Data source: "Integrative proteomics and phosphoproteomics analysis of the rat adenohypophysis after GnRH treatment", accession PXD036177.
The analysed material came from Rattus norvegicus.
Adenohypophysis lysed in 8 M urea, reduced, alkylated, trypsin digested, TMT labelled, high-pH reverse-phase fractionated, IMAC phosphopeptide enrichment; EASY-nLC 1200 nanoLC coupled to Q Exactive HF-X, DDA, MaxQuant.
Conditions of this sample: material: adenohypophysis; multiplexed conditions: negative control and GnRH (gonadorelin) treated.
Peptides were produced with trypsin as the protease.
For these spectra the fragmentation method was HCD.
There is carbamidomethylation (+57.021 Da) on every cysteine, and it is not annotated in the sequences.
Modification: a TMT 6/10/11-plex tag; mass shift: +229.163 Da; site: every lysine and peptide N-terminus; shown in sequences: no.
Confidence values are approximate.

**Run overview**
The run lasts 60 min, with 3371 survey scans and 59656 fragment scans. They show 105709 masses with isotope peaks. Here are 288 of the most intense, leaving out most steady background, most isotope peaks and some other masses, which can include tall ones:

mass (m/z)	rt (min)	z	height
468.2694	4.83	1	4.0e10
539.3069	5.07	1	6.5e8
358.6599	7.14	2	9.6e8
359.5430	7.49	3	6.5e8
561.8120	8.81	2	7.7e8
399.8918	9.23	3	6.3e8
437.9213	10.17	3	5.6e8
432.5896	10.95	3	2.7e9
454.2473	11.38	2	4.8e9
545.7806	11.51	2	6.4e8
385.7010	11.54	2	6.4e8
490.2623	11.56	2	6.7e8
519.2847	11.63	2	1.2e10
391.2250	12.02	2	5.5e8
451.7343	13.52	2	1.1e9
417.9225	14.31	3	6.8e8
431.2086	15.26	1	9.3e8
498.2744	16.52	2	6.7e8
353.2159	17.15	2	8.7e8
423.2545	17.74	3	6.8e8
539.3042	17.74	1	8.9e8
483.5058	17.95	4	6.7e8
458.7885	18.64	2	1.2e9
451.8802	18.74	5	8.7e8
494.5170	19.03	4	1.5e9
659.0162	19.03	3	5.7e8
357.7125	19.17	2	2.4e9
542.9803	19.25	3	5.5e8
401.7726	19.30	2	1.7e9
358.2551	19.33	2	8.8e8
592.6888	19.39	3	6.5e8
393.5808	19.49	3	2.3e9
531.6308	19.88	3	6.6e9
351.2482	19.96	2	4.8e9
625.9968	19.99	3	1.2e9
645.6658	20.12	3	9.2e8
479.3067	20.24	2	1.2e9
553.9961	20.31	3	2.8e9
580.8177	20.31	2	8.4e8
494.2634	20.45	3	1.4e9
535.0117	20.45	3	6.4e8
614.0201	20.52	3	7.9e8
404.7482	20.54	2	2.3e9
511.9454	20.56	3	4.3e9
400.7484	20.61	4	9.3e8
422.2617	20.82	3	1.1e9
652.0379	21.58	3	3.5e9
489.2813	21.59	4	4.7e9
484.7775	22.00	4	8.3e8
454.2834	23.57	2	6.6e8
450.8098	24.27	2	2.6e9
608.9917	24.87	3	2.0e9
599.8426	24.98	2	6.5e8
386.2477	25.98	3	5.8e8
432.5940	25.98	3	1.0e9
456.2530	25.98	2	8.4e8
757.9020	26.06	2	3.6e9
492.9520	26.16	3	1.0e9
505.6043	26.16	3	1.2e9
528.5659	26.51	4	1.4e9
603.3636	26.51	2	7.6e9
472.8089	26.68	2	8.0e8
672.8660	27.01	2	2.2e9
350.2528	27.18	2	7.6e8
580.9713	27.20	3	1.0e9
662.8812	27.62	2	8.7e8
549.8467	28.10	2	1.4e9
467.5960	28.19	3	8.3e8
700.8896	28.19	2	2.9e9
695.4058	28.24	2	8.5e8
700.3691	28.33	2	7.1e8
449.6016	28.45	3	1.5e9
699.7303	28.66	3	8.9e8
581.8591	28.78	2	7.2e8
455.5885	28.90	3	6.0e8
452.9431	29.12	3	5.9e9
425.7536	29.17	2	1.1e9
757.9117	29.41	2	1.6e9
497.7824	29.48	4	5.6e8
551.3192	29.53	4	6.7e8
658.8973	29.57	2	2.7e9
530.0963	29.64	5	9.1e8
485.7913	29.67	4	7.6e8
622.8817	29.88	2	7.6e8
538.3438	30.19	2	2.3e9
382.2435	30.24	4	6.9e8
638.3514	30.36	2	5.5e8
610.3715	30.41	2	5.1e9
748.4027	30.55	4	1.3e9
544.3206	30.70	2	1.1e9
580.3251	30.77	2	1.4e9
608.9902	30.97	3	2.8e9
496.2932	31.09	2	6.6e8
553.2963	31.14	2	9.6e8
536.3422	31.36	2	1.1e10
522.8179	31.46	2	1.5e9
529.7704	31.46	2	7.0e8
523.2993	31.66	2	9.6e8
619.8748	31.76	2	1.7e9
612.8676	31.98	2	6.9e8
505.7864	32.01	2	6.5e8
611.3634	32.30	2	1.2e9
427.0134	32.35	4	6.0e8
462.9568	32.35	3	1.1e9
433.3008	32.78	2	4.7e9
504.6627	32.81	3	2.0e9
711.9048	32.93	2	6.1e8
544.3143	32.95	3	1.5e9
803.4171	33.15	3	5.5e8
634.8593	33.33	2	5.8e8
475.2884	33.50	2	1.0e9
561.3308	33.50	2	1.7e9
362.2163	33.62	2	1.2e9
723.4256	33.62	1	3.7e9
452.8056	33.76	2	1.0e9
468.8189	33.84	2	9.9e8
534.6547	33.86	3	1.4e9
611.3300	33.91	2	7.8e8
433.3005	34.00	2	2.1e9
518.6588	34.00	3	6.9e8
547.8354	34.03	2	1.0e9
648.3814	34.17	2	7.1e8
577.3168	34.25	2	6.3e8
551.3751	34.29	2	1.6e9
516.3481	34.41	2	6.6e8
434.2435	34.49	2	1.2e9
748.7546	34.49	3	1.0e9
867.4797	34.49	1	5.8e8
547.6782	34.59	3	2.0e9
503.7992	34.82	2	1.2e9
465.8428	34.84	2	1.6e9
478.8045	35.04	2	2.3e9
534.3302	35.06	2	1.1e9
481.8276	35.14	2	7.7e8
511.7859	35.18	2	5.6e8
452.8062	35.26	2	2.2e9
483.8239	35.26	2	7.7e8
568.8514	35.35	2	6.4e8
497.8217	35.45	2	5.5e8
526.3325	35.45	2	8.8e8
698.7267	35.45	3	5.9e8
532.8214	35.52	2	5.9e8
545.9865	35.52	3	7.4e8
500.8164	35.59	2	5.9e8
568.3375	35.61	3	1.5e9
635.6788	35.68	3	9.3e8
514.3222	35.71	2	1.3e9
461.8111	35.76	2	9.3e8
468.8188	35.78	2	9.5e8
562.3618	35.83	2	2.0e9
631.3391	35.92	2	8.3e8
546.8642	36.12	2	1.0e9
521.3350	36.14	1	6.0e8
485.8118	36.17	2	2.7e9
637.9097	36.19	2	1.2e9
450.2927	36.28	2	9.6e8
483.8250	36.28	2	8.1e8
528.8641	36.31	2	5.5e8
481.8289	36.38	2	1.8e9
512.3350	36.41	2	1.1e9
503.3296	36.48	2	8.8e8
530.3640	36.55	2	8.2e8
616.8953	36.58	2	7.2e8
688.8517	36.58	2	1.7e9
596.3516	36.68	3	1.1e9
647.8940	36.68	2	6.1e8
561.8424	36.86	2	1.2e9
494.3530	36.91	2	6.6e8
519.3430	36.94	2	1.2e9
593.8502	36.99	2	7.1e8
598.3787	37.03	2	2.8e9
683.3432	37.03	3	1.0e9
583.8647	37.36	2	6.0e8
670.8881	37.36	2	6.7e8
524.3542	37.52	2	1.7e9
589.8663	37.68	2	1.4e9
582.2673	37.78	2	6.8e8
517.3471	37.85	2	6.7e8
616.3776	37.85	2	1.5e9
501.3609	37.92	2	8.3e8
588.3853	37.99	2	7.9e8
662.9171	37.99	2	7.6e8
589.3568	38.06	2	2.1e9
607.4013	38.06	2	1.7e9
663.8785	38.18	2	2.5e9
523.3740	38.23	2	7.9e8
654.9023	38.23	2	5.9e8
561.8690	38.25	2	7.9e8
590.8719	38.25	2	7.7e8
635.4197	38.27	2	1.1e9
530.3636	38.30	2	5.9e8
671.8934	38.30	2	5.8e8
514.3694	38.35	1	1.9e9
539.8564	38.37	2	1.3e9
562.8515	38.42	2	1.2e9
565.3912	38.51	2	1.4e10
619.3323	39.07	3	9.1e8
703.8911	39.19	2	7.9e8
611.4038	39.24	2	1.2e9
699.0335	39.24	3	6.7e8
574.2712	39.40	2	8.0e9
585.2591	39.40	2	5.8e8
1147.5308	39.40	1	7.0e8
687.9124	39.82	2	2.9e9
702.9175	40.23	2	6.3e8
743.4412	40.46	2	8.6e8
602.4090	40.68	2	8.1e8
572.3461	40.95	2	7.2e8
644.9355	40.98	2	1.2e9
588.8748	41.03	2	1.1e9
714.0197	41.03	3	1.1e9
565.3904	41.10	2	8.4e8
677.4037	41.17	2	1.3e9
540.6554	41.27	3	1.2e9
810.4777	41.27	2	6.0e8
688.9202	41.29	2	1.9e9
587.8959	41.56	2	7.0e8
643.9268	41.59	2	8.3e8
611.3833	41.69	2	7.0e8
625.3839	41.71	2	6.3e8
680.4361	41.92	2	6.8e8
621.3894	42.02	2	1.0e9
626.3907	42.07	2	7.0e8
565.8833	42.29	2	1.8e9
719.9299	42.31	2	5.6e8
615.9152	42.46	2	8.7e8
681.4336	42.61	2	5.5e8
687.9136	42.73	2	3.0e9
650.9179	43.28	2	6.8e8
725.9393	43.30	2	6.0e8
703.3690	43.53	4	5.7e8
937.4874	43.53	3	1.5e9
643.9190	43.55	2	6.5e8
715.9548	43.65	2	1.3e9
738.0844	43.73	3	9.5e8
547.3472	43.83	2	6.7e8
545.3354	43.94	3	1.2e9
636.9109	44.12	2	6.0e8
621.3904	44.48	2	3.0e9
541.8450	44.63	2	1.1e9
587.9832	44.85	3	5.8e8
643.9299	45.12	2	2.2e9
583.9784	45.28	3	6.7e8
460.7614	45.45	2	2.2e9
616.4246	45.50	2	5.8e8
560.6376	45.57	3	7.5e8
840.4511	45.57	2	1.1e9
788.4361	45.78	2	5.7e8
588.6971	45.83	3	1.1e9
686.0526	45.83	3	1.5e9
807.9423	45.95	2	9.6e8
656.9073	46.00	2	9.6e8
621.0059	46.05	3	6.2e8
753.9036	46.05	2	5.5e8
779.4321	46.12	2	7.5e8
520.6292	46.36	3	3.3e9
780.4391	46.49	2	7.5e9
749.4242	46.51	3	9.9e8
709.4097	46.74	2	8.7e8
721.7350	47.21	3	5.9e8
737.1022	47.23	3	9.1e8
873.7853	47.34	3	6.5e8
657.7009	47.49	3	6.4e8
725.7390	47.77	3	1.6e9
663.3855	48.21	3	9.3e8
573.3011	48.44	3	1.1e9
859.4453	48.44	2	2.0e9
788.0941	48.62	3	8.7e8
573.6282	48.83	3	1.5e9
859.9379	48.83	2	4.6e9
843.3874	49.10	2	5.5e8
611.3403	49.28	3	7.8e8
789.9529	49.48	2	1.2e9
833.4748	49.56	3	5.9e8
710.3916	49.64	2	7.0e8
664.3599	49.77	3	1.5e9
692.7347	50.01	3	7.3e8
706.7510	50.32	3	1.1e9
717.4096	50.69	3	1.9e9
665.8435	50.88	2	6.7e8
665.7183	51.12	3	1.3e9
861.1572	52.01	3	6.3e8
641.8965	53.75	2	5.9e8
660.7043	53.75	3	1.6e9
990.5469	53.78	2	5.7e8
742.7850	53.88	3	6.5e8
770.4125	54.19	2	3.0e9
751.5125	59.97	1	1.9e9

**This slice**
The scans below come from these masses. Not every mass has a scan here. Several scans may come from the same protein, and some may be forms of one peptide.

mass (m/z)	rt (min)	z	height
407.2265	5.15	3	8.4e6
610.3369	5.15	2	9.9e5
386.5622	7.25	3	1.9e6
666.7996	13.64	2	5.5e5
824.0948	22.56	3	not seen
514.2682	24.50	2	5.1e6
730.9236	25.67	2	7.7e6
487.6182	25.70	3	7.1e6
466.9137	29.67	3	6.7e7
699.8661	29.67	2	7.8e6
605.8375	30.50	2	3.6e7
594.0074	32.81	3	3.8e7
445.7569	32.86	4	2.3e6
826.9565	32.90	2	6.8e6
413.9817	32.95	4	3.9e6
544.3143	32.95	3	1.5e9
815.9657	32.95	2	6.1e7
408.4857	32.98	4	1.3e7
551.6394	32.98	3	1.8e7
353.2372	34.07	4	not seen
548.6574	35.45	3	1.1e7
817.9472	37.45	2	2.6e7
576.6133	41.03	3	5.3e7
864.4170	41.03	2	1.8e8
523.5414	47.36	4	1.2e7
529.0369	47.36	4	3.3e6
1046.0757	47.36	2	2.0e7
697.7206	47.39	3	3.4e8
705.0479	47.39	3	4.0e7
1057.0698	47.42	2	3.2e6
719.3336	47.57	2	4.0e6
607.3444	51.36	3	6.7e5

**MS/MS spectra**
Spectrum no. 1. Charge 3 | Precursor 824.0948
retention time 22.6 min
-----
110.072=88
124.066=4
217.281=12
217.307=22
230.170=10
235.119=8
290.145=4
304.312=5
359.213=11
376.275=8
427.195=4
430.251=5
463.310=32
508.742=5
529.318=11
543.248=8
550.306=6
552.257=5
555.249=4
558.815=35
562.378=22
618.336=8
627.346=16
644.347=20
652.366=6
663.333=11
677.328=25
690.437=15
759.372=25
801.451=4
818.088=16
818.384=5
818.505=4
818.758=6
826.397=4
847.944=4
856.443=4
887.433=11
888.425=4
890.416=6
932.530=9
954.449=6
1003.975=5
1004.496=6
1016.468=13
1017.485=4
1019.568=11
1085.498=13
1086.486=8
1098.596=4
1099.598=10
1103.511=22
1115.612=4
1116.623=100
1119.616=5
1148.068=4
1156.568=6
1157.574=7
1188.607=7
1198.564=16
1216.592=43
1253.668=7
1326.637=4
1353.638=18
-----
Call: EAVDDQESLHPSNQQVSK with an M+1 precursor (confidence 0.99)
What each peak is: y8 at 1116.623, immonium H at 110.072, b9 at 1216.592, y8^2+ at 558.815, y2 at 463.310, b5 at 759.372, b10^2+ at 677.328, b8 at 1103.511, y3 at 562.378, b4 at 644.347, b10 at 1353.638, prec-17^3+ at 818.088, b9-18 at 1198.564, y9^2+ at 627.346, y4 at 690.437, b7 at 1016.468, b8-18 at 1085.498, b6 at 887.433, b3 at 529.318, y7 at 1019.568, b1 at 359.213, tag ion at 230.170, y8-17 at 1099.598, y6 at 932.530, y1 at 376.275, b8-17 at 1086.486, y9-18^2+ at 618.336, int. HP at 235.119, y9 at 1253.668, y8-17^2+ at 550.306, b14^2+ at 890.416, b15^2+ at 954.449, b16^2+ at 1003.975, b2 at 430.251, y5 at 818.505, int. PSNQQ at 555.249, b13^2+ at 826.397, int. PSNQ at 427.195, y8-18 at 1098.596

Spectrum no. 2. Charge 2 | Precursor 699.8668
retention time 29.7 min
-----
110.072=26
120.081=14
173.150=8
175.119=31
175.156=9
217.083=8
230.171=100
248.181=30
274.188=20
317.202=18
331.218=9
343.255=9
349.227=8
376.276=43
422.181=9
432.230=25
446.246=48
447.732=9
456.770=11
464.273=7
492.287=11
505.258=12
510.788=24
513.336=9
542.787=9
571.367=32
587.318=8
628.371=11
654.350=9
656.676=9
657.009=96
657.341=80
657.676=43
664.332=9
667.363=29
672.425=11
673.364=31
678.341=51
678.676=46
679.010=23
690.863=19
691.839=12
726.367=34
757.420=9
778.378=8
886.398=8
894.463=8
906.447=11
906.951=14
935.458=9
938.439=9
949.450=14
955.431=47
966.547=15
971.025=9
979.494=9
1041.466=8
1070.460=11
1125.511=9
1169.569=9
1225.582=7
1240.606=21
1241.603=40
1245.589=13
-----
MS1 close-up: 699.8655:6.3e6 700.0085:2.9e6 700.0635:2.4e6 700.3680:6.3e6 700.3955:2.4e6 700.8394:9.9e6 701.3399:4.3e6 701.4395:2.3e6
Call: SFFDCHK (confidence 0.99)
What each peak is: tag ion at 230.171, y1 at 376.276, b4 at 726.367, y3 at 673.364, immonium H at 110.072, prec-18^2+ at 690.863, b1 at 317.202, immonium F at 120.081, y2 at 513.336, y5 at 935.458, b5 at 886.398, b2 at 464.273

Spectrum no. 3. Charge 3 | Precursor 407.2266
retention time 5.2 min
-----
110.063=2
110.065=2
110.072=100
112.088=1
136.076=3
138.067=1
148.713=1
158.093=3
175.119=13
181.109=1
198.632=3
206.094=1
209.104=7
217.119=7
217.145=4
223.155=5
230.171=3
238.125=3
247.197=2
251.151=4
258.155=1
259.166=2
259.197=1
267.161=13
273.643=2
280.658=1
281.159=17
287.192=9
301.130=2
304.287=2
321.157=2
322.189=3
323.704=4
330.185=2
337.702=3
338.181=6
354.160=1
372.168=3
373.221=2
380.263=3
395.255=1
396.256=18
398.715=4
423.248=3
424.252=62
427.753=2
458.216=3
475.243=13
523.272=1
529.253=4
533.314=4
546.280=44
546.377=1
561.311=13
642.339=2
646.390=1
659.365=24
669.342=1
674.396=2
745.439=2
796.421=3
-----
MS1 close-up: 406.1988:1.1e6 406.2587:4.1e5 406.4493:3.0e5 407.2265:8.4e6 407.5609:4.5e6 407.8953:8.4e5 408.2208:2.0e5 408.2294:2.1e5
Call: GHHLAHYR (confidence 0.99)
What each peak is: immonium H at 110.072, b2 at 424.252, y4 at 546.280, y5 at 659.365, a2 at 396.256, b3^2+ at 281.159, y1 at 175.119, b3 at 561.311, y3 at 475.243, b1 at 287.192, int. AH at 209.104, y2 at 338.181, int. HL-28 at 223.155, a3 at 533.314, y6^2+ at 398.715, y4-17 at 529.253, int. HL at 251.151, int. HLA at 322.189, y3^2+ at 238.125, y3-17 at 458.216, y6 at 796.421, tag ion at 230.171, int. AHY at 372.168, b4^2+ at 337.702, y1-17 at 158.093, immonium Y at 136.076, int. HY at 301.130, y2-17 at 321.157, y5-17 at 642.339, y4^2+ at 273.643, b4 at 674.396, b5^2+ at 373.221, y5^2+ at 330.185, b5 at 745.439, int. AH-28 at 181.109, a1 at 259.197, immonium R-17 at 112.088

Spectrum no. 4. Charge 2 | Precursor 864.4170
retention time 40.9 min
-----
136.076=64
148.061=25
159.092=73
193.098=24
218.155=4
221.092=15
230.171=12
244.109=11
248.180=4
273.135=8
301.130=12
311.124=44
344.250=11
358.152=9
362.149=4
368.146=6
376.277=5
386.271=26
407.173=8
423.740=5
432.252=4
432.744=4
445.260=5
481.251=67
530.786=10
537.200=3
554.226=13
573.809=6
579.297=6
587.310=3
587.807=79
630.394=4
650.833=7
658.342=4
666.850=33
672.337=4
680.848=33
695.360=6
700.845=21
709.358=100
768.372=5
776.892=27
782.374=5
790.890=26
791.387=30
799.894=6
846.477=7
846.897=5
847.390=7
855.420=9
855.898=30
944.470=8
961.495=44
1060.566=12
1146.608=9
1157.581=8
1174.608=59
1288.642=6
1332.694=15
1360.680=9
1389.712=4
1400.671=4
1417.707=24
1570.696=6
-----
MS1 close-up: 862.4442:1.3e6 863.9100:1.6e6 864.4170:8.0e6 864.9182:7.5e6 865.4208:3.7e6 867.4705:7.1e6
Call: RPFSEDVNWGYE (confidence 0.99)
What each peak is: b10^2+ at 709.358, b8^2+ at 587.807, immonium W at 159.092, b6^2+ at 481.251, immonium Y at 136.076, b8 at 1174.608, b6 at 961.495, y2 at 311.124, b9^2+ at 680.848, b11^2+ isotope at 791.387, prec-17^2+ at 855.898, b1 at 386.271, b11^2+ at 790.890, y1 at 148.061, b10 at 1417.707, int. GY-28 at 193.098, b10-17^2+ at 700.845, int. GY at 221.092, a9 at 1332.694, y4 at 554.226, int. NW at 301.130, b7 at 1060.566, tag ion at 230.171, int. WG at 244.109, b7^2+ at 530.786, int. NWG at 358.152, a8 at 1146.608, b9 at 1360.680, b6-17 at 944.470, b8-17 at 1157.581, int. NW-28 at 273.135, int. WGY at 407.173, b5 at 846.477, y3 at 368.146, b8-17^2+ at 579.297, b11-17^2+ at 782.374, b10-17 at 1400.671, b9-17^2+ at 672.337, b3 at 630.394, a10 at 1389.712

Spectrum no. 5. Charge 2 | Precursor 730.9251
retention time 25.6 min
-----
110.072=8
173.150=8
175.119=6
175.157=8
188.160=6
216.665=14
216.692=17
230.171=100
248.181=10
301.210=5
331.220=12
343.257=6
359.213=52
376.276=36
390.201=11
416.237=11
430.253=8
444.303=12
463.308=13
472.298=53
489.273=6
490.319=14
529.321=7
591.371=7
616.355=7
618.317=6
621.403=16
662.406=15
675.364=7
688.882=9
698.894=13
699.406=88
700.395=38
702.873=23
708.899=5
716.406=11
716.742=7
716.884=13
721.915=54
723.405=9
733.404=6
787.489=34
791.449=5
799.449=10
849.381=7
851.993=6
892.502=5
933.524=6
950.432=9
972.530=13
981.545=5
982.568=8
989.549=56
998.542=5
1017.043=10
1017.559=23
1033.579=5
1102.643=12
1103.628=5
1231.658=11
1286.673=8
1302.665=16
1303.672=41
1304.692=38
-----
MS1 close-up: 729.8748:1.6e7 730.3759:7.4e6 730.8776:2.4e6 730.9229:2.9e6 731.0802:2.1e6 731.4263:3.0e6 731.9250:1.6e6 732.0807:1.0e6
Call: ELPTEAQSK (confidence 0.99)
What each peak is: tag ion at 230.171, y7 at 989.549, prec-18^2+ at 721.915, b2 at 472.298, b1 at 359.213, y1 at 376.276, y4 at 662.406, y2 at 463.308, y7-17 at 972.530, a1 at 331.220, y8 at 1102.643, a2 at 444.303, b5 at 799.449, y3 at 591.371, b7 at 998.542, y5 at 791.449, y6 at 892.502

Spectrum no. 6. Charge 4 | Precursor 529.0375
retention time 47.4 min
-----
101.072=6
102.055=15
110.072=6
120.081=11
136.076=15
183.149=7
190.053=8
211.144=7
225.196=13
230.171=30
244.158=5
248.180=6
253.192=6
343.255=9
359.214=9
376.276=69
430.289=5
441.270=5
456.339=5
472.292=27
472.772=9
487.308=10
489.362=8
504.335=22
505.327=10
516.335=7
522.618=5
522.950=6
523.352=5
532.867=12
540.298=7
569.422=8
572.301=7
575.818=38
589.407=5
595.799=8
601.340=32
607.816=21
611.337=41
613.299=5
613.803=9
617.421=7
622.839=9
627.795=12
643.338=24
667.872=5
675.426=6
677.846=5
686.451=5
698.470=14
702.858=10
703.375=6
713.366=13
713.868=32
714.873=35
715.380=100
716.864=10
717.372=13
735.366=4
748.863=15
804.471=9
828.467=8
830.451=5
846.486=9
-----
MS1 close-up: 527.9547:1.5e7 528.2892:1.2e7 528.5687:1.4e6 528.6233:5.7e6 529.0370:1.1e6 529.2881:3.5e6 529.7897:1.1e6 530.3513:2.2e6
Call: ELENLAAM[Oxidation]DLELQK plus a sodium ion in place of a proton (+21.982 Da), site not determined (confidence 0.90)
What each peak is: b4 at 715.380, y1 at 376.276, y9-64^2+ at 611.337, y8-64^2+ at 575.818, b3 at 601.340, tag ion at 230.171, b2 at 472.292, y9^2+ at 643.338, y2 at 504.335, y8^2+ at 607.816, immonium E at 102.055, y2-17 at 487.308, b1 at 359.214, b5 at 828.467, y3 at 617.421, y7-64^2+ at 540.298, y7^2+ at 572.301, immonium Q at 101.072, y2-17^2+ at 244.158

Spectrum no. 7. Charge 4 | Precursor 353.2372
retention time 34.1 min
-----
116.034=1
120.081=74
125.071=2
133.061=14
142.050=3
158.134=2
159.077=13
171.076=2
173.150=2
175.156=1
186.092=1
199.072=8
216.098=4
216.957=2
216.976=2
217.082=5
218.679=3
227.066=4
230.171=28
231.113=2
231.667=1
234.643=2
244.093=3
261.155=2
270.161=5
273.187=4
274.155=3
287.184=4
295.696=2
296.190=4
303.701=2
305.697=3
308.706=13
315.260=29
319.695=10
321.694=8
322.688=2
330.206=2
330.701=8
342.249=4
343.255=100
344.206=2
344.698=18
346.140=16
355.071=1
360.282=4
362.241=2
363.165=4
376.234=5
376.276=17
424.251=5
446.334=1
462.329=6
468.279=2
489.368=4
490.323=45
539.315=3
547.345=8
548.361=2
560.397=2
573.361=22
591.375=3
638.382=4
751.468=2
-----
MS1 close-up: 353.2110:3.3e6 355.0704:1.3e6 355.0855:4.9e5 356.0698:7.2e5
Call: THAVLVALK (confidence 0.90)
What each peak is: tag ion at 230.171, y1 at 376.276, b4^2+ at 319.695, b5^2+ at 376.234, b3^2+ at 270.161, b4 at 638.382, b3 at 539.315, b2 at 468.279, b2^2+ at 234.643, b5 at 751.468, b3-18^2+ at 261.155, y3 at 560.397

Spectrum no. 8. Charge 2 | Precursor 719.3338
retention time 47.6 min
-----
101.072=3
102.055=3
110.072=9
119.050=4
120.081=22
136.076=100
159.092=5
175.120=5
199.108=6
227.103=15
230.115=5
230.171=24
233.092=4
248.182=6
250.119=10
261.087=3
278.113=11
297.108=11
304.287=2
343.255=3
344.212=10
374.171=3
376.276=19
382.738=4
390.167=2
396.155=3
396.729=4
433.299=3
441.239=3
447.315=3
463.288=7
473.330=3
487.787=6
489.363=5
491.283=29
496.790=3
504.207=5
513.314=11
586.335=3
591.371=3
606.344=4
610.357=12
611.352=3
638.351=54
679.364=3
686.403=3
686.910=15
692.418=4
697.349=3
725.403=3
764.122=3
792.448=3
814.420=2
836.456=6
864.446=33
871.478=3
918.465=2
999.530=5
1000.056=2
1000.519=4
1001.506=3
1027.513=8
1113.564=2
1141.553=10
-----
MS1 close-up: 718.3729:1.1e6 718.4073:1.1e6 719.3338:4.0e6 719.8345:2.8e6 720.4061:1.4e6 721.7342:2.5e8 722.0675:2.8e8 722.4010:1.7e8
Call: NFFPEYNYD (confidence 0.98)
What each peak is: immonium Y at 136.076, b3 at 638.351, b5 at 864.446, b2 at 491.283, tag ion at 230.171, immonium F at 120.081, int. PE at 227.103, a3 at 610.357, y2 at 297.108, int. YN at 278.113, b7 at 1141.553, int. YN-28 at 250.119, b1 at 344.212, b6 at 1027.513, a2 at 463.288, a5 at 836.456, int. PE-28 at 199.108, int. PEYN at 504.207, int. FPE at 374.171, immonium E at 102.055, int. PEY at 390.167, a7 at 1113.564

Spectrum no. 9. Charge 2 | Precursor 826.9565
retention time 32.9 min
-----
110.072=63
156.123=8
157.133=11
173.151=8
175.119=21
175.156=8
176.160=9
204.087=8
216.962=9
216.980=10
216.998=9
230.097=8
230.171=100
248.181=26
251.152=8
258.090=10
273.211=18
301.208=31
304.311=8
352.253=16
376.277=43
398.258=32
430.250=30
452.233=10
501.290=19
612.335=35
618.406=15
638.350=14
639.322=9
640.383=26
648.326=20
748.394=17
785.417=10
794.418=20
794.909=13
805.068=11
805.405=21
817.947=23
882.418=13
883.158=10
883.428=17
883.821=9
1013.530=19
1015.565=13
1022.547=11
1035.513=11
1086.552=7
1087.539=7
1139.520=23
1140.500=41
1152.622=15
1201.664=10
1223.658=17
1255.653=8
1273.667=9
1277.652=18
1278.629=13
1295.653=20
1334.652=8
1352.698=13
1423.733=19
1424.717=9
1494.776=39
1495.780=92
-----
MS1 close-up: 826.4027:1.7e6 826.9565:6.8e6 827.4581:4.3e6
Call: AEAHFVELEK plus a sodium ion in place of a proton (+21.982 Da), site not determined (confidence 0.90)
What each peak is: tag ion at 230.171, immonium H at 110.072, y1 at 376.277, y8^2+ at 612.335, b1 at 301.208, b2 at 430.250, y3 at 640.383, prec-18^2+ at 817.947, b7 at 1013.530, b3 at 501.290, a1 at 273.211, b9 at 1277.652, y8 at 1223.658, y7 at 1152.622, b4 at 638.350, y9 at 1352.698, y6 at 1015.565, b5 at 785.417, b9^2+ at 639.322

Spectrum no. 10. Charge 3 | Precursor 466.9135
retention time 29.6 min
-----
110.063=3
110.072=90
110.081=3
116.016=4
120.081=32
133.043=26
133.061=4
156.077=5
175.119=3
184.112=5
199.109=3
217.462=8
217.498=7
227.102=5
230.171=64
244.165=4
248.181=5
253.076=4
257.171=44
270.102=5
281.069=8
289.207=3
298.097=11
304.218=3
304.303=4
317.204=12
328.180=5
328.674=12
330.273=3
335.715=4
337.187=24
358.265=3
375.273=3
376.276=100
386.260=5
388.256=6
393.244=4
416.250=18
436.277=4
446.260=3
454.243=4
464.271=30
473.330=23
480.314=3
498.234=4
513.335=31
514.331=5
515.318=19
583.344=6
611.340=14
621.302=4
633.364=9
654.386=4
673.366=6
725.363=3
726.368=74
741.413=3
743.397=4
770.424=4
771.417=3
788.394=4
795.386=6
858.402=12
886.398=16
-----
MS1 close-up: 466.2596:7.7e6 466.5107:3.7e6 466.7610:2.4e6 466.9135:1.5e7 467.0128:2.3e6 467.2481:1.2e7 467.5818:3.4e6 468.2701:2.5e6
The same neutral mass as scan 2, at another charge and at about the same time. Shared peaks include that scan's b1, b2, b4, b5, y1, y2 and y3.
Call: SFFDCHK (confidence 0.99)
What each peak is: y1 at 376.276, immonium H at 110.072, b4 at 726.368, tag ion at 230.171, y2^2+ at 257.171, immonium F at 120.081, y2 at 513.335, b2 at 464.271, immonium C(cam) at 133.043, y3^2+ at 337.187, b5 at 886.398, b3 at 611.340, y3-17^2+ at 328.674, b1 at 317.204, a5 at 858.402, int. CH at 298.097, a3 at 583.344, y3 at 673.366, int. CH-28 at 270.102, a2 at 436.277, y4 at 788.394, y1-18 at 358.265, b2-18 at 446.260, a1 at 289.207

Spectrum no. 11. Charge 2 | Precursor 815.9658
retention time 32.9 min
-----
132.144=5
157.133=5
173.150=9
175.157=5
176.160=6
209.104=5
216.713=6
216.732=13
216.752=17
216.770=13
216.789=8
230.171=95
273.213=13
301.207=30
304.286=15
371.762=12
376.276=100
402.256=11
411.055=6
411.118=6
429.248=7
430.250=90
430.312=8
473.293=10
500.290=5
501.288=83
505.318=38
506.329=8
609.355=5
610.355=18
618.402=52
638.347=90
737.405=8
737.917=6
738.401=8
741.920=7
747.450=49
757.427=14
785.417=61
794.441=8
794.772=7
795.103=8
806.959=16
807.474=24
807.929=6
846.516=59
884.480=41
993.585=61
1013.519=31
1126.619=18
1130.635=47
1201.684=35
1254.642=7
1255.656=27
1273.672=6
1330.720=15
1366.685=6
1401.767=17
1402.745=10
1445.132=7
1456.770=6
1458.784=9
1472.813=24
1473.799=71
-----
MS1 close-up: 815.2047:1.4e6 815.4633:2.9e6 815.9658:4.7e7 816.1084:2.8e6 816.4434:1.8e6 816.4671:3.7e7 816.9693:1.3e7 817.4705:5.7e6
Compared with scan 9, the neutral mass is about 21.98 Da lighter. Shared peaks include that scan's b1, b2, b3, b4, b5, b7 and y1. Shifted by that mass: scan 9's b9 to 1255.656, y3 to 618.402, y6 to 993.585, y7 to 1130.635, y8 to 1201.684.
Call: AEAHFVELEK (confidence 0.99)
What each peak is: y1 at 376.276, tag ion at 230.171, b2 at 430.250, b4 at 638.347, b3 at 501.288, b5 at 785.417, y6 at 993.585, y5 at 846.516, y3 at 618.402, y4 at 747.450, y7 at 1130.635, b6 at 884.480, y2 at 505.318, y8 at 1201.684, b7 at 1013.519, b1 at 301.207, b9 at 1255.656, b8 at 1126.619, a4 at 610.355, prec-18^2+ at 806.959, y9 at 1330.720, a1 at 273.213, a2 at 402.256, a3 at 473.293, int. AH at 209.104

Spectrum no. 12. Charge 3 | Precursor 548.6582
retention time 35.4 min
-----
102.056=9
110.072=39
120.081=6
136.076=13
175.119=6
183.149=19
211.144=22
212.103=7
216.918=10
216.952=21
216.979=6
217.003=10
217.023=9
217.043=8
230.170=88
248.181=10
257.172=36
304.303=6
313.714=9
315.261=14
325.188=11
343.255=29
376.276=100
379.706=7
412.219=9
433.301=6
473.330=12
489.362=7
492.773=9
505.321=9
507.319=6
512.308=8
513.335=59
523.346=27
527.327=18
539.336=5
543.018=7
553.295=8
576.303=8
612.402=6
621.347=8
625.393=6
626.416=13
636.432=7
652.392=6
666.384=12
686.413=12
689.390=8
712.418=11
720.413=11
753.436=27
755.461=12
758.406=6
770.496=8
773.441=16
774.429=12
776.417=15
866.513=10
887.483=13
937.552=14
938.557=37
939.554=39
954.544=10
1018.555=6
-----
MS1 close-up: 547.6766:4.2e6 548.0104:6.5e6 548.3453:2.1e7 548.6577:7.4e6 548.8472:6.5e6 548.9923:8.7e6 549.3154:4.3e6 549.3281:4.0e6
Call: M[Oxidation]AAGISLELHK (confidence 0.99)
What each peak is: y1 at 376.276, tag ion at 230.170, y2 at 513.335, y6-17 isotope at 939.554, immonium H at 110.072, y6-17 at 938.557, y2^2+ at 257.172, prec-64^3+ at 527.327, b6 at 776.417, y3 at 626.416, y4 at 755.461, b6-64 at 712.418, b8-64 at 954.544, y3^2+ at 313.714, immonium E at 102.056, b5 at 689.390, b4 at 576.303, b4-64 at 512.308, b8 at 1018.555, b6-18 at 758.406

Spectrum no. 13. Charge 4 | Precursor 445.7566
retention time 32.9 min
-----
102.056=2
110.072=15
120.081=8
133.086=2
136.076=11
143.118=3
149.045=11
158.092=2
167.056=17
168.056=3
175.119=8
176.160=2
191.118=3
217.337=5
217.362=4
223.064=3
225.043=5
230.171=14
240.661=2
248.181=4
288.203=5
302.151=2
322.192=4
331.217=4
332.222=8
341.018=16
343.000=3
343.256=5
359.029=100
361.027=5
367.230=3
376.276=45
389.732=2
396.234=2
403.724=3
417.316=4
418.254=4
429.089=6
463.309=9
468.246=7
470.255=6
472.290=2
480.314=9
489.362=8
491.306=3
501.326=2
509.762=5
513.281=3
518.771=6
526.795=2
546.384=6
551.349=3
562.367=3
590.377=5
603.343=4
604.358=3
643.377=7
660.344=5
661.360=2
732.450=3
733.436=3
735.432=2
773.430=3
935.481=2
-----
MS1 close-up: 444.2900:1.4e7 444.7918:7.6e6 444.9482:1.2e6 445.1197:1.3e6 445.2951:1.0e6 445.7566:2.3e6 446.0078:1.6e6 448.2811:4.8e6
Call: LHYYETPTGIK (confidence 0.99)
What each peak is: y1 at 376.276, immonium H at 110.072, tag ion at 230.171, immonium Y at 136.076, b2 at 480.314, y2 at 489.362, b5^2+ at 468.246, b3 at 643.377, b6^2+ at 518.771, y3 at 546.384, b6-18^2+ at 509.762, b1 at 343.256, b3^2+ at 322.192, b4^2+ at 403.724, immonium E at 102.056, b5 at 935.481, b2^2+ at 240.661

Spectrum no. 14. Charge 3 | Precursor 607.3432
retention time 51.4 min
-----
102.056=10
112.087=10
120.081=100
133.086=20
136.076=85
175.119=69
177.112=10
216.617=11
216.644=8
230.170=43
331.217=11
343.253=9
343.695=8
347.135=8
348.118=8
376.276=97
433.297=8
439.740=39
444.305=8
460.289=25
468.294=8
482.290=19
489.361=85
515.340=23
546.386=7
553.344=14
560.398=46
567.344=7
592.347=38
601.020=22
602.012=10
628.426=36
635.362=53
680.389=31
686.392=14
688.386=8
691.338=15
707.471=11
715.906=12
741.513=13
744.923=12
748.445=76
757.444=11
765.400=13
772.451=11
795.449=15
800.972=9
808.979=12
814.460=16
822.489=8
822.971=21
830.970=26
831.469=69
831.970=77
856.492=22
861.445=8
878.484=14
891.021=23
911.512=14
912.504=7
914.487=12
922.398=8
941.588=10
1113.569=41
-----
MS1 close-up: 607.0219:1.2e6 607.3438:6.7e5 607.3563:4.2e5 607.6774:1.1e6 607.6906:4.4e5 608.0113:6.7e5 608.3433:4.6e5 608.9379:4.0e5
Call: IYEIYSDFALK (confidence 0.90)
What each peak is: immonium F at 120.081, y1 at 376.276, immonium Y at 136.076, y2 at 489.361, b4 at 748.445, b3 at 635.362, y3 at 560.398, tag ion at 230.170, b7 at 1113.569, b5 at 911.512, y4 at 707.471, immonium E at 102.056, b1 at 343.253, y5 at 822.489

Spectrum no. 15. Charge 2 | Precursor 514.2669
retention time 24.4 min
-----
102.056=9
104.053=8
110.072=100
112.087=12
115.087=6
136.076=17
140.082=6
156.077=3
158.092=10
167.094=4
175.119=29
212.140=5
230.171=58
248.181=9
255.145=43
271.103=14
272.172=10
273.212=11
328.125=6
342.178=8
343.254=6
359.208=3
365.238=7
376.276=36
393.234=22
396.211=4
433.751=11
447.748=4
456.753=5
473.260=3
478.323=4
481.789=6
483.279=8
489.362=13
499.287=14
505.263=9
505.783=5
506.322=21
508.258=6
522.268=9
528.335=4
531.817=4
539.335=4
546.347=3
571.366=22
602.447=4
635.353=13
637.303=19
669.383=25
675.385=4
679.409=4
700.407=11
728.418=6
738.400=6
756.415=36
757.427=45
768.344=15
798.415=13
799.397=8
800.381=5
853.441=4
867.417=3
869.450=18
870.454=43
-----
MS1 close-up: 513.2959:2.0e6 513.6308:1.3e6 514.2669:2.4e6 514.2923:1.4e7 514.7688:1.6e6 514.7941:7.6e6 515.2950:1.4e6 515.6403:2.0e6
Call: LLDEGHD (confidence 0.95)
What each peak is: immonium H at 110.072, tag ion at 230.171, b5 at 757.427, b3 at 571.366, y2 at 271.103, b4 at 700.407, immonium E at 102.056, prec-18^2+ at 505.263, b1 at 343.254, y3 at 328.125, b6^2+ at 447.748

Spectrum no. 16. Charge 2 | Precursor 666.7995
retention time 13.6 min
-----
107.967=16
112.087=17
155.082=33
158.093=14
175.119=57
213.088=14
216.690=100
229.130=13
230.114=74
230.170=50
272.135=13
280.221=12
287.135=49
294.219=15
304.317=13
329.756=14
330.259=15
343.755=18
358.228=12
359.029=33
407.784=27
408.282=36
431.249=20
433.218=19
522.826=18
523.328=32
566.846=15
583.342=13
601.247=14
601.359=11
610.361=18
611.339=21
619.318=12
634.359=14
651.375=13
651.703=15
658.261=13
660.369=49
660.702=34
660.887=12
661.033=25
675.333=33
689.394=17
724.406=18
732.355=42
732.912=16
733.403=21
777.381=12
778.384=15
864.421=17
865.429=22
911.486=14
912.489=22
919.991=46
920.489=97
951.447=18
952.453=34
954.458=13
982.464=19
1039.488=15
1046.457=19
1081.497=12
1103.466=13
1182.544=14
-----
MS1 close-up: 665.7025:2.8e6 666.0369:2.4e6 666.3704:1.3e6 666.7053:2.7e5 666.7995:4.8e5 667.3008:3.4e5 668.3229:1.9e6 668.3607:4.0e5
Call: SGGPM[Oxidation]GPGCGPN (confidence 0.45); or SGGP[Oxidation]MGPGCGPN (confidence 0.10)
What each peak is for the leading candidate: y2 at 230.114, tag ion at 230.170, y3 at 287.135, b6 at 732.355, b5 at 675.333, b5-64 at 611.339, b3 at 431.249, b9-64 at 982.464, b9 at 1046.457, b10-64 at 1039.488, y6 at 601.247, y2-17 at 213.088, y7 at 658.261

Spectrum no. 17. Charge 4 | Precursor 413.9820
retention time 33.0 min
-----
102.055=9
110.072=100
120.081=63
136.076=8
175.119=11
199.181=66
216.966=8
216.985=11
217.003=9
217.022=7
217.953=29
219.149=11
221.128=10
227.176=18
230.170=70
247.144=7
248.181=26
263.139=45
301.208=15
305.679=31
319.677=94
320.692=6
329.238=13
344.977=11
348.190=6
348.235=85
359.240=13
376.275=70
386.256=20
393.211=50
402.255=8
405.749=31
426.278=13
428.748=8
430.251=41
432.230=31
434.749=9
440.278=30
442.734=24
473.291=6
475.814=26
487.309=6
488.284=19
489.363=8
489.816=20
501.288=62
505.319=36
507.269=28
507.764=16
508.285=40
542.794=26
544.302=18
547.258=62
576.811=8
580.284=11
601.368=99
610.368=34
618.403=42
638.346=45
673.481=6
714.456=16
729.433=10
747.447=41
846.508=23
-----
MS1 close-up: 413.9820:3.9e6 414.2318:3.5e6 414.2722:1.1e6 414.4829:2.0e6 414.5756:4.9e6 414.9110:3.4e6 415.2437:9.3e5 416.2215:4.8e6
The same neutral mass as scan 9, in a different charge state and at about the same time. A modification may sit on another residue here, which would move the fragments between the two sites. The peaks in common include that scan's b1, b2, b3, b4 and y1.
Call: AEAHFVELEK + a sodium ion in place of a proton (+21.982 Da) (site open) (confidence 0.90)
What each peak is: immonium H at 110.072, b4^2+ at 319.677, y1 at 376.275, tag ion at 230.170, immonium F at 120.081, b3 at 501.288, b5^2+ at 393.211, b4 at 638.346, y3 at 618.403, b2 at 430.251, y6^2+ at 508.285, y2 at 505.319, b1 at 301.208, int. FV-28 at 219.149, immonium E at 102.055, y5^2+ at 434.749, a2 at 402.255, y7^2+ at 576.811, int. FV at 247.144, y2-18 at 487.309, a3 at 473.291

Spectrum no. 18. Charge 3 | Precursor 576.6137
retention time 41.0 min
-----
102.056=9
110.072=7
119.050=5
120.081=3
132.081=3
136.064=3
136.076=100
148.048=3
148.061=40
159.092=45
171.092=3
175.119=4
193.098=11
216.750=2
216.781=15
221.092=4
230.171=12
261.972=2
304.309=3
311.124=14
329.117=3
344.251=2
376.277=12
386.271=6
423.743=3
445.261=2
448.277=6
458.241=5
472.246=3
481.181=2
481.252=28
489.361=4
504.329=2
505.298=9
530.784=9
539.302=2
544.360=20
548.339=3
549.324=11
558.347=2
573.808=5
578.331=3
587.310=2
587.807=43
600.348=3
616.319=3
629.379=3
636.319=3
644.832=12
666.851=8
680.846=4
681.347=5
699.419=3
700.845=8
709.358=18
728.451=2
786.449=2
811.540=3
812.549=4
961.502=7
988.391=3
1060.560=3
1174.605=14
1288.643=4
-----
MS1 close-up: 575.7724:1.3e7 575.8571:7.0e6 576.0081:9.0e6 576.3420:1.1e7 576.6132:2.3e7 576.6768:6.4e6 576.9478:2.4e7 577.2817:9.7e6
Same neutral mass as scan 4, at another charge and at about the same time. Shared peaks include that scan's b7, b7^2+, b8, b8^2+, b9^2+, b10^2+, y1 and y2.
Call: RPFSEDVNWGYE (confidence 0.99)
What each peak is: immonium Y at 136.076, immonium W at 159.092, b8^2+ at 587.807, y1 at 148.061, b6^2+ at 481.252, b10^2+ at 709.358, y2 at 311.124, b8 at 1174.605, tag ion at 230.171, int. GY-28 at 193.098, immonium E at 102.056, b7^2+ at 530.784, b10-17^2+ at 700.845, b6 at 961.502, b1 at 386.271, b9^2+ isotope at 681.347, int. GY at 221.092, b9^2+ at 680.846, b7 at 1060.560, immonium F at 120.081, b4-18 at 699.419, b6-18^2+ at 472.246, b5^2+ at 423.743

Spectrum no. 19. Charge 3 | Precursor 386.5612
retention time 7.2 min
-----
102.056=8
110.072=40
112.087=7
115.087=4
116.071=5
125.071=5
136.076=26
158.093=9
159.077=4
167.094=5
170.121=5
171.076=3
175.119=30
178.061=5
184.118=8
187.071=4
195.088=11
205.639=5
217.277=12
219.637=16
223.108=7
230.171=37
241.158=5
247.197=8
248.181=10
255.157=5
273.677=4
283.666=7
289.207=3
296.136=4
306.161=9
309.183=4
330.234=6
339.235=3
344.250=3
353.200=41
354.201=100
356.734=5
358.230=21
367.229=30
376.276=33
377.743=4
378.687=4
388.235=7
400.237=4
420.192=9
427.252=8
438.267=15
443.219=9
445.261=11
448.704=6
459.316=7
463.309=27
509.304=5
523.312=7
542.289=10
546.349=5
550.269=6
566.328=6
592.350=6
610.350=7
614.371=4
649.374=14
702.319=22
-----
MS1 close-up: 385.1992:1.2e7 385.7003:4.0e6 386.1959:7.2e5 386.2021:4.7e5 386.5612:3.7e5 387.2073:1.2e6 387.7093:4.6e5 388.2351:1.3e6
Call: HAAGESK (confidence 0.99)
What each peak is: immonium H at 110.072, tag ion at 230.171, y1 at 376.276, b1 at 367.229, y2 at 463.309, b2^2+ at 219.637, b2 at 438.267, y4 at 649.374, immonium E at 102.056, b1^2+ at 184.118, b4^2+ at 283.666, b4 at 566.328, y3 at 592.350, b3^2+ at 255.157, b3 at 509.304, a1 at 339.235

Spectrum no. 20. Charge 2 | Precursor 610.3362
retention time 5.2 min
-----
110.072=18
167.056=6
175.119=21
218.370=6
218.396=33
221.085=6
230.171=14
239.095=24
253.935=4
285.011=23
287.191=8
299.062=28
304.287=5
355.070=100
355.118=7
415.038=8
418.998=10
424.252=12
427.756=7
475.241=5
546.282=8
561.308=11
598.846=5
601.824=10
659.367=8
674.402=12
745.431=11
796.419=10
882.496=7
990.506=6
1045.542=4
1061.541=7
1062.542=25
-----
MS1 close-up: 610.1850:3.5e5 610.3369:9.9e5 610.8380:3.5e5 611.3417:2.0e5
The same neutral mass as scan 3, in a different charge state and at about the same time. Recurring here: scan 3's b3, b4, b5, y1, y3, y4, y5 and y6.
Call: GHHLAHYR (confidence 0.99)
What each peak is: y1 at 175.119, immonium H at 110.072, tag ion at 230.171, b4 at 674.402, b2 at 424.252, b3 at 561.308, b5 at 745.431, y6 at 796.419, prec-17^2+ at 601.824, y5 at 659.367, y4 at 546.282, b1 at 287.191, b6 at 882.496, y3 at 475.241, b7 at 1045.542

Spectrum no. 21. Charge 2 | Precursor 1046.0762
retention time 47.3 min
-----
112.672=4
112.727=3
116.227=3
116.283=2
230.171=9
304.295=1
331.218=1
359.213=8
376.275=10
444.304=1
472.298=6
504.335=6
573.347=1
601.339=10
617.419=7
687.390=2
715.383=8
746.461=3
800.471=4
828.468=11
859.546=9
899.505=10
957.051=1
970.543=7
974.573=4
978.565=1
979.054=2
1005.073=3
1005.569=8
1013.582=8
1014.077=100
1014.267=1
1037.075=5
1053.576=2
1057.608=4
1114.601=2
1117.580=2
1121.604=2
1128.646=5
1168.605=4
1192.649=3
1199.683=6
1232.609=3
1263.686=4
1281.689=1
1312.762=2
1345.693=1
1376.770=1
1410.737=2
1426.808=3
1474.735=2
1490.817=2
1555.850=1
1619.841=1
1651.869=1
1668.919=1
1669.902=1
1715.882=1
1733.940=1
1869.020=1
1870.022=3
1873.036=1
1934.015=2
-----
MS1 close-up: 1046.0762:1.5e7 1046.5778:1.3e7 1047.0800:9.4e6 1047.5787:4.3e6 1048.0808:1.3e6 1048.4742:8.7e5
Against scan 6, the neutral mass is about 21.98 Da lighter. The peaks in common include that scan's b1, b2, b3, b4, b5, y1, y2 and y3.
Call: ELENLAAM[Oxidation]DLELQK (confidence 0.99)
What each peak is: prec-64^2+ at 1014.077, b5 at 828.468, y1 at 376.275, b6 at 899.505, b3 at 601.339, tag ion at 230.171, y5 at 859.546, b1 at 359.213, b4 at 715.383, b7 at 970.543, y3 at 617.419, y2 at 504.335, b2 at 472.298, y9-64 at 1199.683, prec-18^2+ at 1037.075, y8-64 at 1128.646, a5 at 800.471, b9-64 at 1168.605, y9 at 1263.686, y6 at 974.573, y7-64 at 1057.608, b9 at 1232.609, y4 at 746.461, y8 at 1192.649, y11-64 at 1426.808, y10-64 at 1312.762, b11-64 at 1410.737, b11 at 1474.735, b8 at 1117.580, y7 at 1121.604, y11 at 1490.817, a4 at 687.390, b8-64 at 1053.576, a2 at 444.304, a3 at 573.347, y10 at 1376.770, y12 at 1619.841, y12-64 at 1555.850, b13 at 1715.882, b10-64 at 1281.689, a1 at 331.218, b10 at 1345.693, b13-64 at 1651.869

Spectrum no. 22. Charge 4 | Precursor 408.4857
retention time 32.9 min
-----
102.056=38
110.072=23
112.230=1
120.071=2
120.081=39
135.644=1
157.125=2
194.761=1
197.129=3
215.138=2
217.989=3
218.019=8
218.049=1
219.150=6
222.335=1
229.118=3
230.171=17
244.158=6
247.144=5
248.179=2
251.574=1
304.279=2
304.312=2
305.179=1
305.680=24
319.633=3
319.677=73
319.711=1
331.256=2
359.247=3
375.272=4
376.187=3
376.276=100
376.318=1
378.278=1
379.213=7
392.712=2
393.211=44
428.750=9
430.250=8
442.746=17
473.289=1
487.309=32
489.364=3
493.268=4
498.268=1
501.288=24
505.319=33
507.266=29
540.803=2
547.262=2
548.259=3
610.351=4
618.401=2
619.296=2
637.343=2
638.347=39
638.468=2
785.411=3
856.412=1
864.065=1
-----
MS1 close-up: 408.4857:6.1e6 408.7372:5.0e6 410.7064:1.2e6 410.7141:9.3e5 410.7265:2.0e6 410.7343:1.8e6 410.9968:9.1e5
Same neutral mass as scan 11, at another charge and at about the same time. The peaks in common include scan 11's b2, b3, b4, b5, y1, y2 and y3.
Call: AEAHFVELEK (confidence 0.99)
What each peak is: y1 at 376.276, b4^2+ at 319.677, b5^2+ at 393.211, immonium F at 120.081, b4 at 638.347, immonium E at 102.056, y2 at 505.319, y2-18 at 487.309, b7^2+ at 507.266, b3 at 501.288, immonium H at 110.072, tag ion at 230.171, b6^2+ at 442.746, b2 at 430.250, int. FV-28 at 219.150, y2-18^2+ at 244.158, int. FV at 247.144, a4 at 610.351, b5 at 785.411, int. VE at 229.118, int. FVE at 376.187, y1-17 at 359.247, y3 at 618.401, a3 at 473.289

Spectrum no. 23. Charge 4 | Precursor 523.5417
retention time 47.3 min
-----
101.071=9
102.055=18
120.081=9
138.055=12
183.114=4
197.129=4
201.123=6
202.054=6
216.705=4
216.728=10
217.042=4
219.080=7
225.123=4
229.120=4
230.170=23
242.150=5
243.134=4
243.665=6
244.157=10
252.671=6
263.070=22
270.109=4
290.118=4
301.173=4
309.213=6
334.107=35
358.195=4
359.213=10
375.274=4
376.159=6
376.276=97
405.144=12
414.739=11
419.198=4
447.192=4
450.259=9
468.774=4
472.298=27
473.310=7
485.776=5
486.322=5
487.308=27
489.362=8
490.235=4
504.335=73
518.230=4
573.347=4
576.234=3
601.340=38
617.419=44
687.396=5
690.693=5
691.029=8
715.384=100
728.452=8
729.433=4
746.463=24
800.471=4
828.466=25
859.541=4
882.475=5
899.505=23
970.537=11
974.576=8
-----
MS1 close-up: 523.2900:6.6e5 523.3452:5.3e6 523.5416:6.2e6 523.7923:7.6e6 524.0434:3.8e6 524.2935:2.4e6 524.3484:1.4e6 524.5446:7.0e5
The same neutral mass as scan 21, at another charge and at about the same time. Recurring here: scan 21's b6, b7, y1, y2, y3, y4, y5 and y6.
Call: ELENLAAM[Oxidation]DLELQK (confidence 0.99)
What each peak is: b4 at 715.384, y1 at 376.276, y2 at 504.335, y3 at 617.419, b3 at 601.340, int. AM[Oxidation]D at 334.107, y2-17 at 487.308, b2 at 472.298, b5 at 828.466, y4 at 746.463, tag ion at 230.170, b6 at 899.505, int. M[Oxidation]D at 263.070, immonium E at 102.055, int. AAM[Oxidation]D at 405.144, b7 at 970.537, y2-17^2+ at 244.157, b1 at 359.213, immonium Q at 101.071, y6 at 974.576, y4-18 at 728.452, int. AM[Oxidation] at 219.080, y2^2+ at 252.671, y3^2+ at 309.213, int. DL-28 at 201.123, b6-17 at 882.475, int. LQ at 242.150, y2-18 at 486.322, y4-17 at 729.433, int. DL at 229.120, a3 at 573.347, a5 at 800.471, int. LE-18 at 225.123, int. AM[Oxidation]DL at 447.192, y5 at 859.541, int. LE at 243.134, int. AAM[Oxidation] at 290.118

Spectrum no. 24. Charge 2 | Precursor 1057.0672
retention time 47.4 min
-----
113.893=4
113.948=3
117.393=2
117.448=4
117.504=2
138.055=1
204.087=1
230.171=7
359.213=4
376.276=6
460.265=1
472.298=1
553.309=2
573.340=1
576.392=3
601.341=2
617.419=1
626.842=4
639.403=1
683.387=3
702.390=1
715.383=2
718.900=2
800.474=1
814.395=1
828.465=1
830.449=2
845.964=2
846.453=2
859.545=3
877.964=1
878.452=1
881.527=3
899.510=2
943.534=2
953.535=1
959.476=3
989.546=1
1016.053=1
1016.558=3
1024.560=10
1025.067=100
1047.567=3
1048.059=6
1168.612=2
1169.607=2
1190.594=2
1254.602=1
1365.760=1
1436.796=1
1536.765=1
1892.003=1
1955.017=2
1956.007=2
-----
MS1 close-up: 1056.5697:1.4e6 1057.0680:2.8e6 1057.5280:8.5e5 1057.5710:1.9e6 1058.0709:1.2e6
Call: ELENLAAM[Oxidation]DLELQK, carrying a sodium ion in place of a proton (+21.982 Da) at an undetermined site (confidence 0.40)
What each peak is: prec-64^2+ at 1025.067, tag ion at 230.171, y1 at 376.276, prec-18^2+ at 1048.059, b1 at 359.213, y5 at 859.545, b9-64 at 1190.594, b3 at 601.341, b6 at 899.510, b4 at 715.383, y13-64^2+ at 845.964, y13^2+ at 877.964, a3 at 573.340, a5 at 800.474, b5 at 828.465, y3 at 617.419, b2 at 472.298

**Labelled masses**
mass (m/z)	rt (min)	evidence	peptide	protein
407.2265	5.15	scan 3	GHHLAHYR	Chgb
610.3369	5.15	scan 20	GHHLAHYR	Chgb
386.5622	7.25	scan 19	HAAGESK	Chgb
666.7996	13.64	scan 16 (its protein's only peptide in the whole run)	SGGPM[Oxidation]GPGCGPN (only a guess)	Derpc, if the peptide is right (rests on one peptide)
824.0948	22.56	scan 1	EAVDDQESLHPSNQQVSK with an M+1 precursor	Chgb
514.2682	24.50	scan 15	LLDEGHD	Chgb
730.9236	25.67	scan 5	ELPTEAQSK	Pdhb
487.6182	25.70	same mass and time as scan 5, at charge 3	ELPTEAQSK	Pdhb
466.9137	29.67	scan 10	SFFDCHK	Scpep1
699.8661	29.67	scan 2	SFFDCHK	Scpep1
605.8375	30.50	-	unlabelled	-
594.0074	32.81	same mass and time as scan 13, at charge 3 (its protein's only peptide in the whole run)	LHYYETPTGIK	Trappc1 (rests on one peptide)
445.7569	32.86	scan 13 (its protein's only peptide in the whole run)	LHYYETPTGIK	Trappc1 (rests on one peptide)
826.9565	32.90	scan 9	AEAHFVELEK, carrying a sodium ion in place of a proton (+21.982 Da) at an undetermined site	Chgb
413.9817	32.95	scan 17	AEAHFVELEK and a sodium ion in place of a proton (+21.982 Da), position not fixed by the fragments	Chgb
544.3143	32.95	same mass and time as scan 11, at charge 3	AEAHFVELEK	Chgb
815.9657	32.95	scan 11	AEAHFVELEK	Chgb
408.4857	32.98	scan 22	AEAHFVELEK	Chgb
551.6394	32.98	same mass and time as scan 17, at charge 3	AEAHFVELEK, carrying a sodium ion in place of a proton (+21.982 Da) at an undetermined site	Chgb
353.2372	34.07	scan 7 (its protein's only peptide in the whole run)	THAVLVALK	Psma1 (rests on one peptide)
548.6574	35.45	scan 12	M[Oxidation]AAGISLELHK	Scpep1
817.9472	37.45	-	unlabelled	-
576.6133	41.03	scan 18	RPFSEDVNWGYE	Chgb
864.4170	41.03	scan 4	RPFSEDVNWGYE	Chgb
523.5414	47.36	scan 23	ELENLAAM[Oxidation]DLELQK	Chgb
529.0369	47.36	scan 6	ELENLAAM[Oxidation]DLELQK + a sodium ion in place of a proton (+21.982 Da) (site open)	Chgb
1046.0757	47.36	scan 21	ELENLAAM[Oxidation]DLELQK	Chgb
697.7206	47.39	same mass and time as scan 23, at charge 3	ELENLAAM[Oxidation]DLELQK	Chgb
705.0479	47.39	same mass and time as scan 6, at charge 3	ELENLAAM[Oxidation]DLELQK plus a sodium ion in place of a proton (+21.982 Da), site not determined	Chgb
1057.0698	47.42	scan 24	ELENLAAM[Oxidation]DLELQK and a sodium ion in place of a proton (+21.982 Da), position not fixed by the fragments (only a guess)	Chgb, if the peptide is right
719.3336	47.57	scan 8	NFFPEYNYD	Chgb
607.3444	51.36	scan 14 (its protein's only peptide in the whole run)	IYEIYSDFALK	Trappc4 (rests on one peptide)

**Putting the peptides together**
- Scans 1, 3, 4, 6, 8, 9, 11, 15, 17, 18, 19, 20, 21, 22 and 23: 8 peptides of Secretogranin-1 (Chgb, O35314). These scans cover residues 131-148, 216-225, 304-310, 324-331, 435-441, 558-566, 571-582 and 653-666 of its 675 residues. Scan 24 may belong here too.
- Scans 2, 10 and 12: 2 peptides of Retinoid-inducible serine carboxypeptidase (Scpep1, Q920A6). These scans cover residues 148-154 and 172-182 of its 452 residues.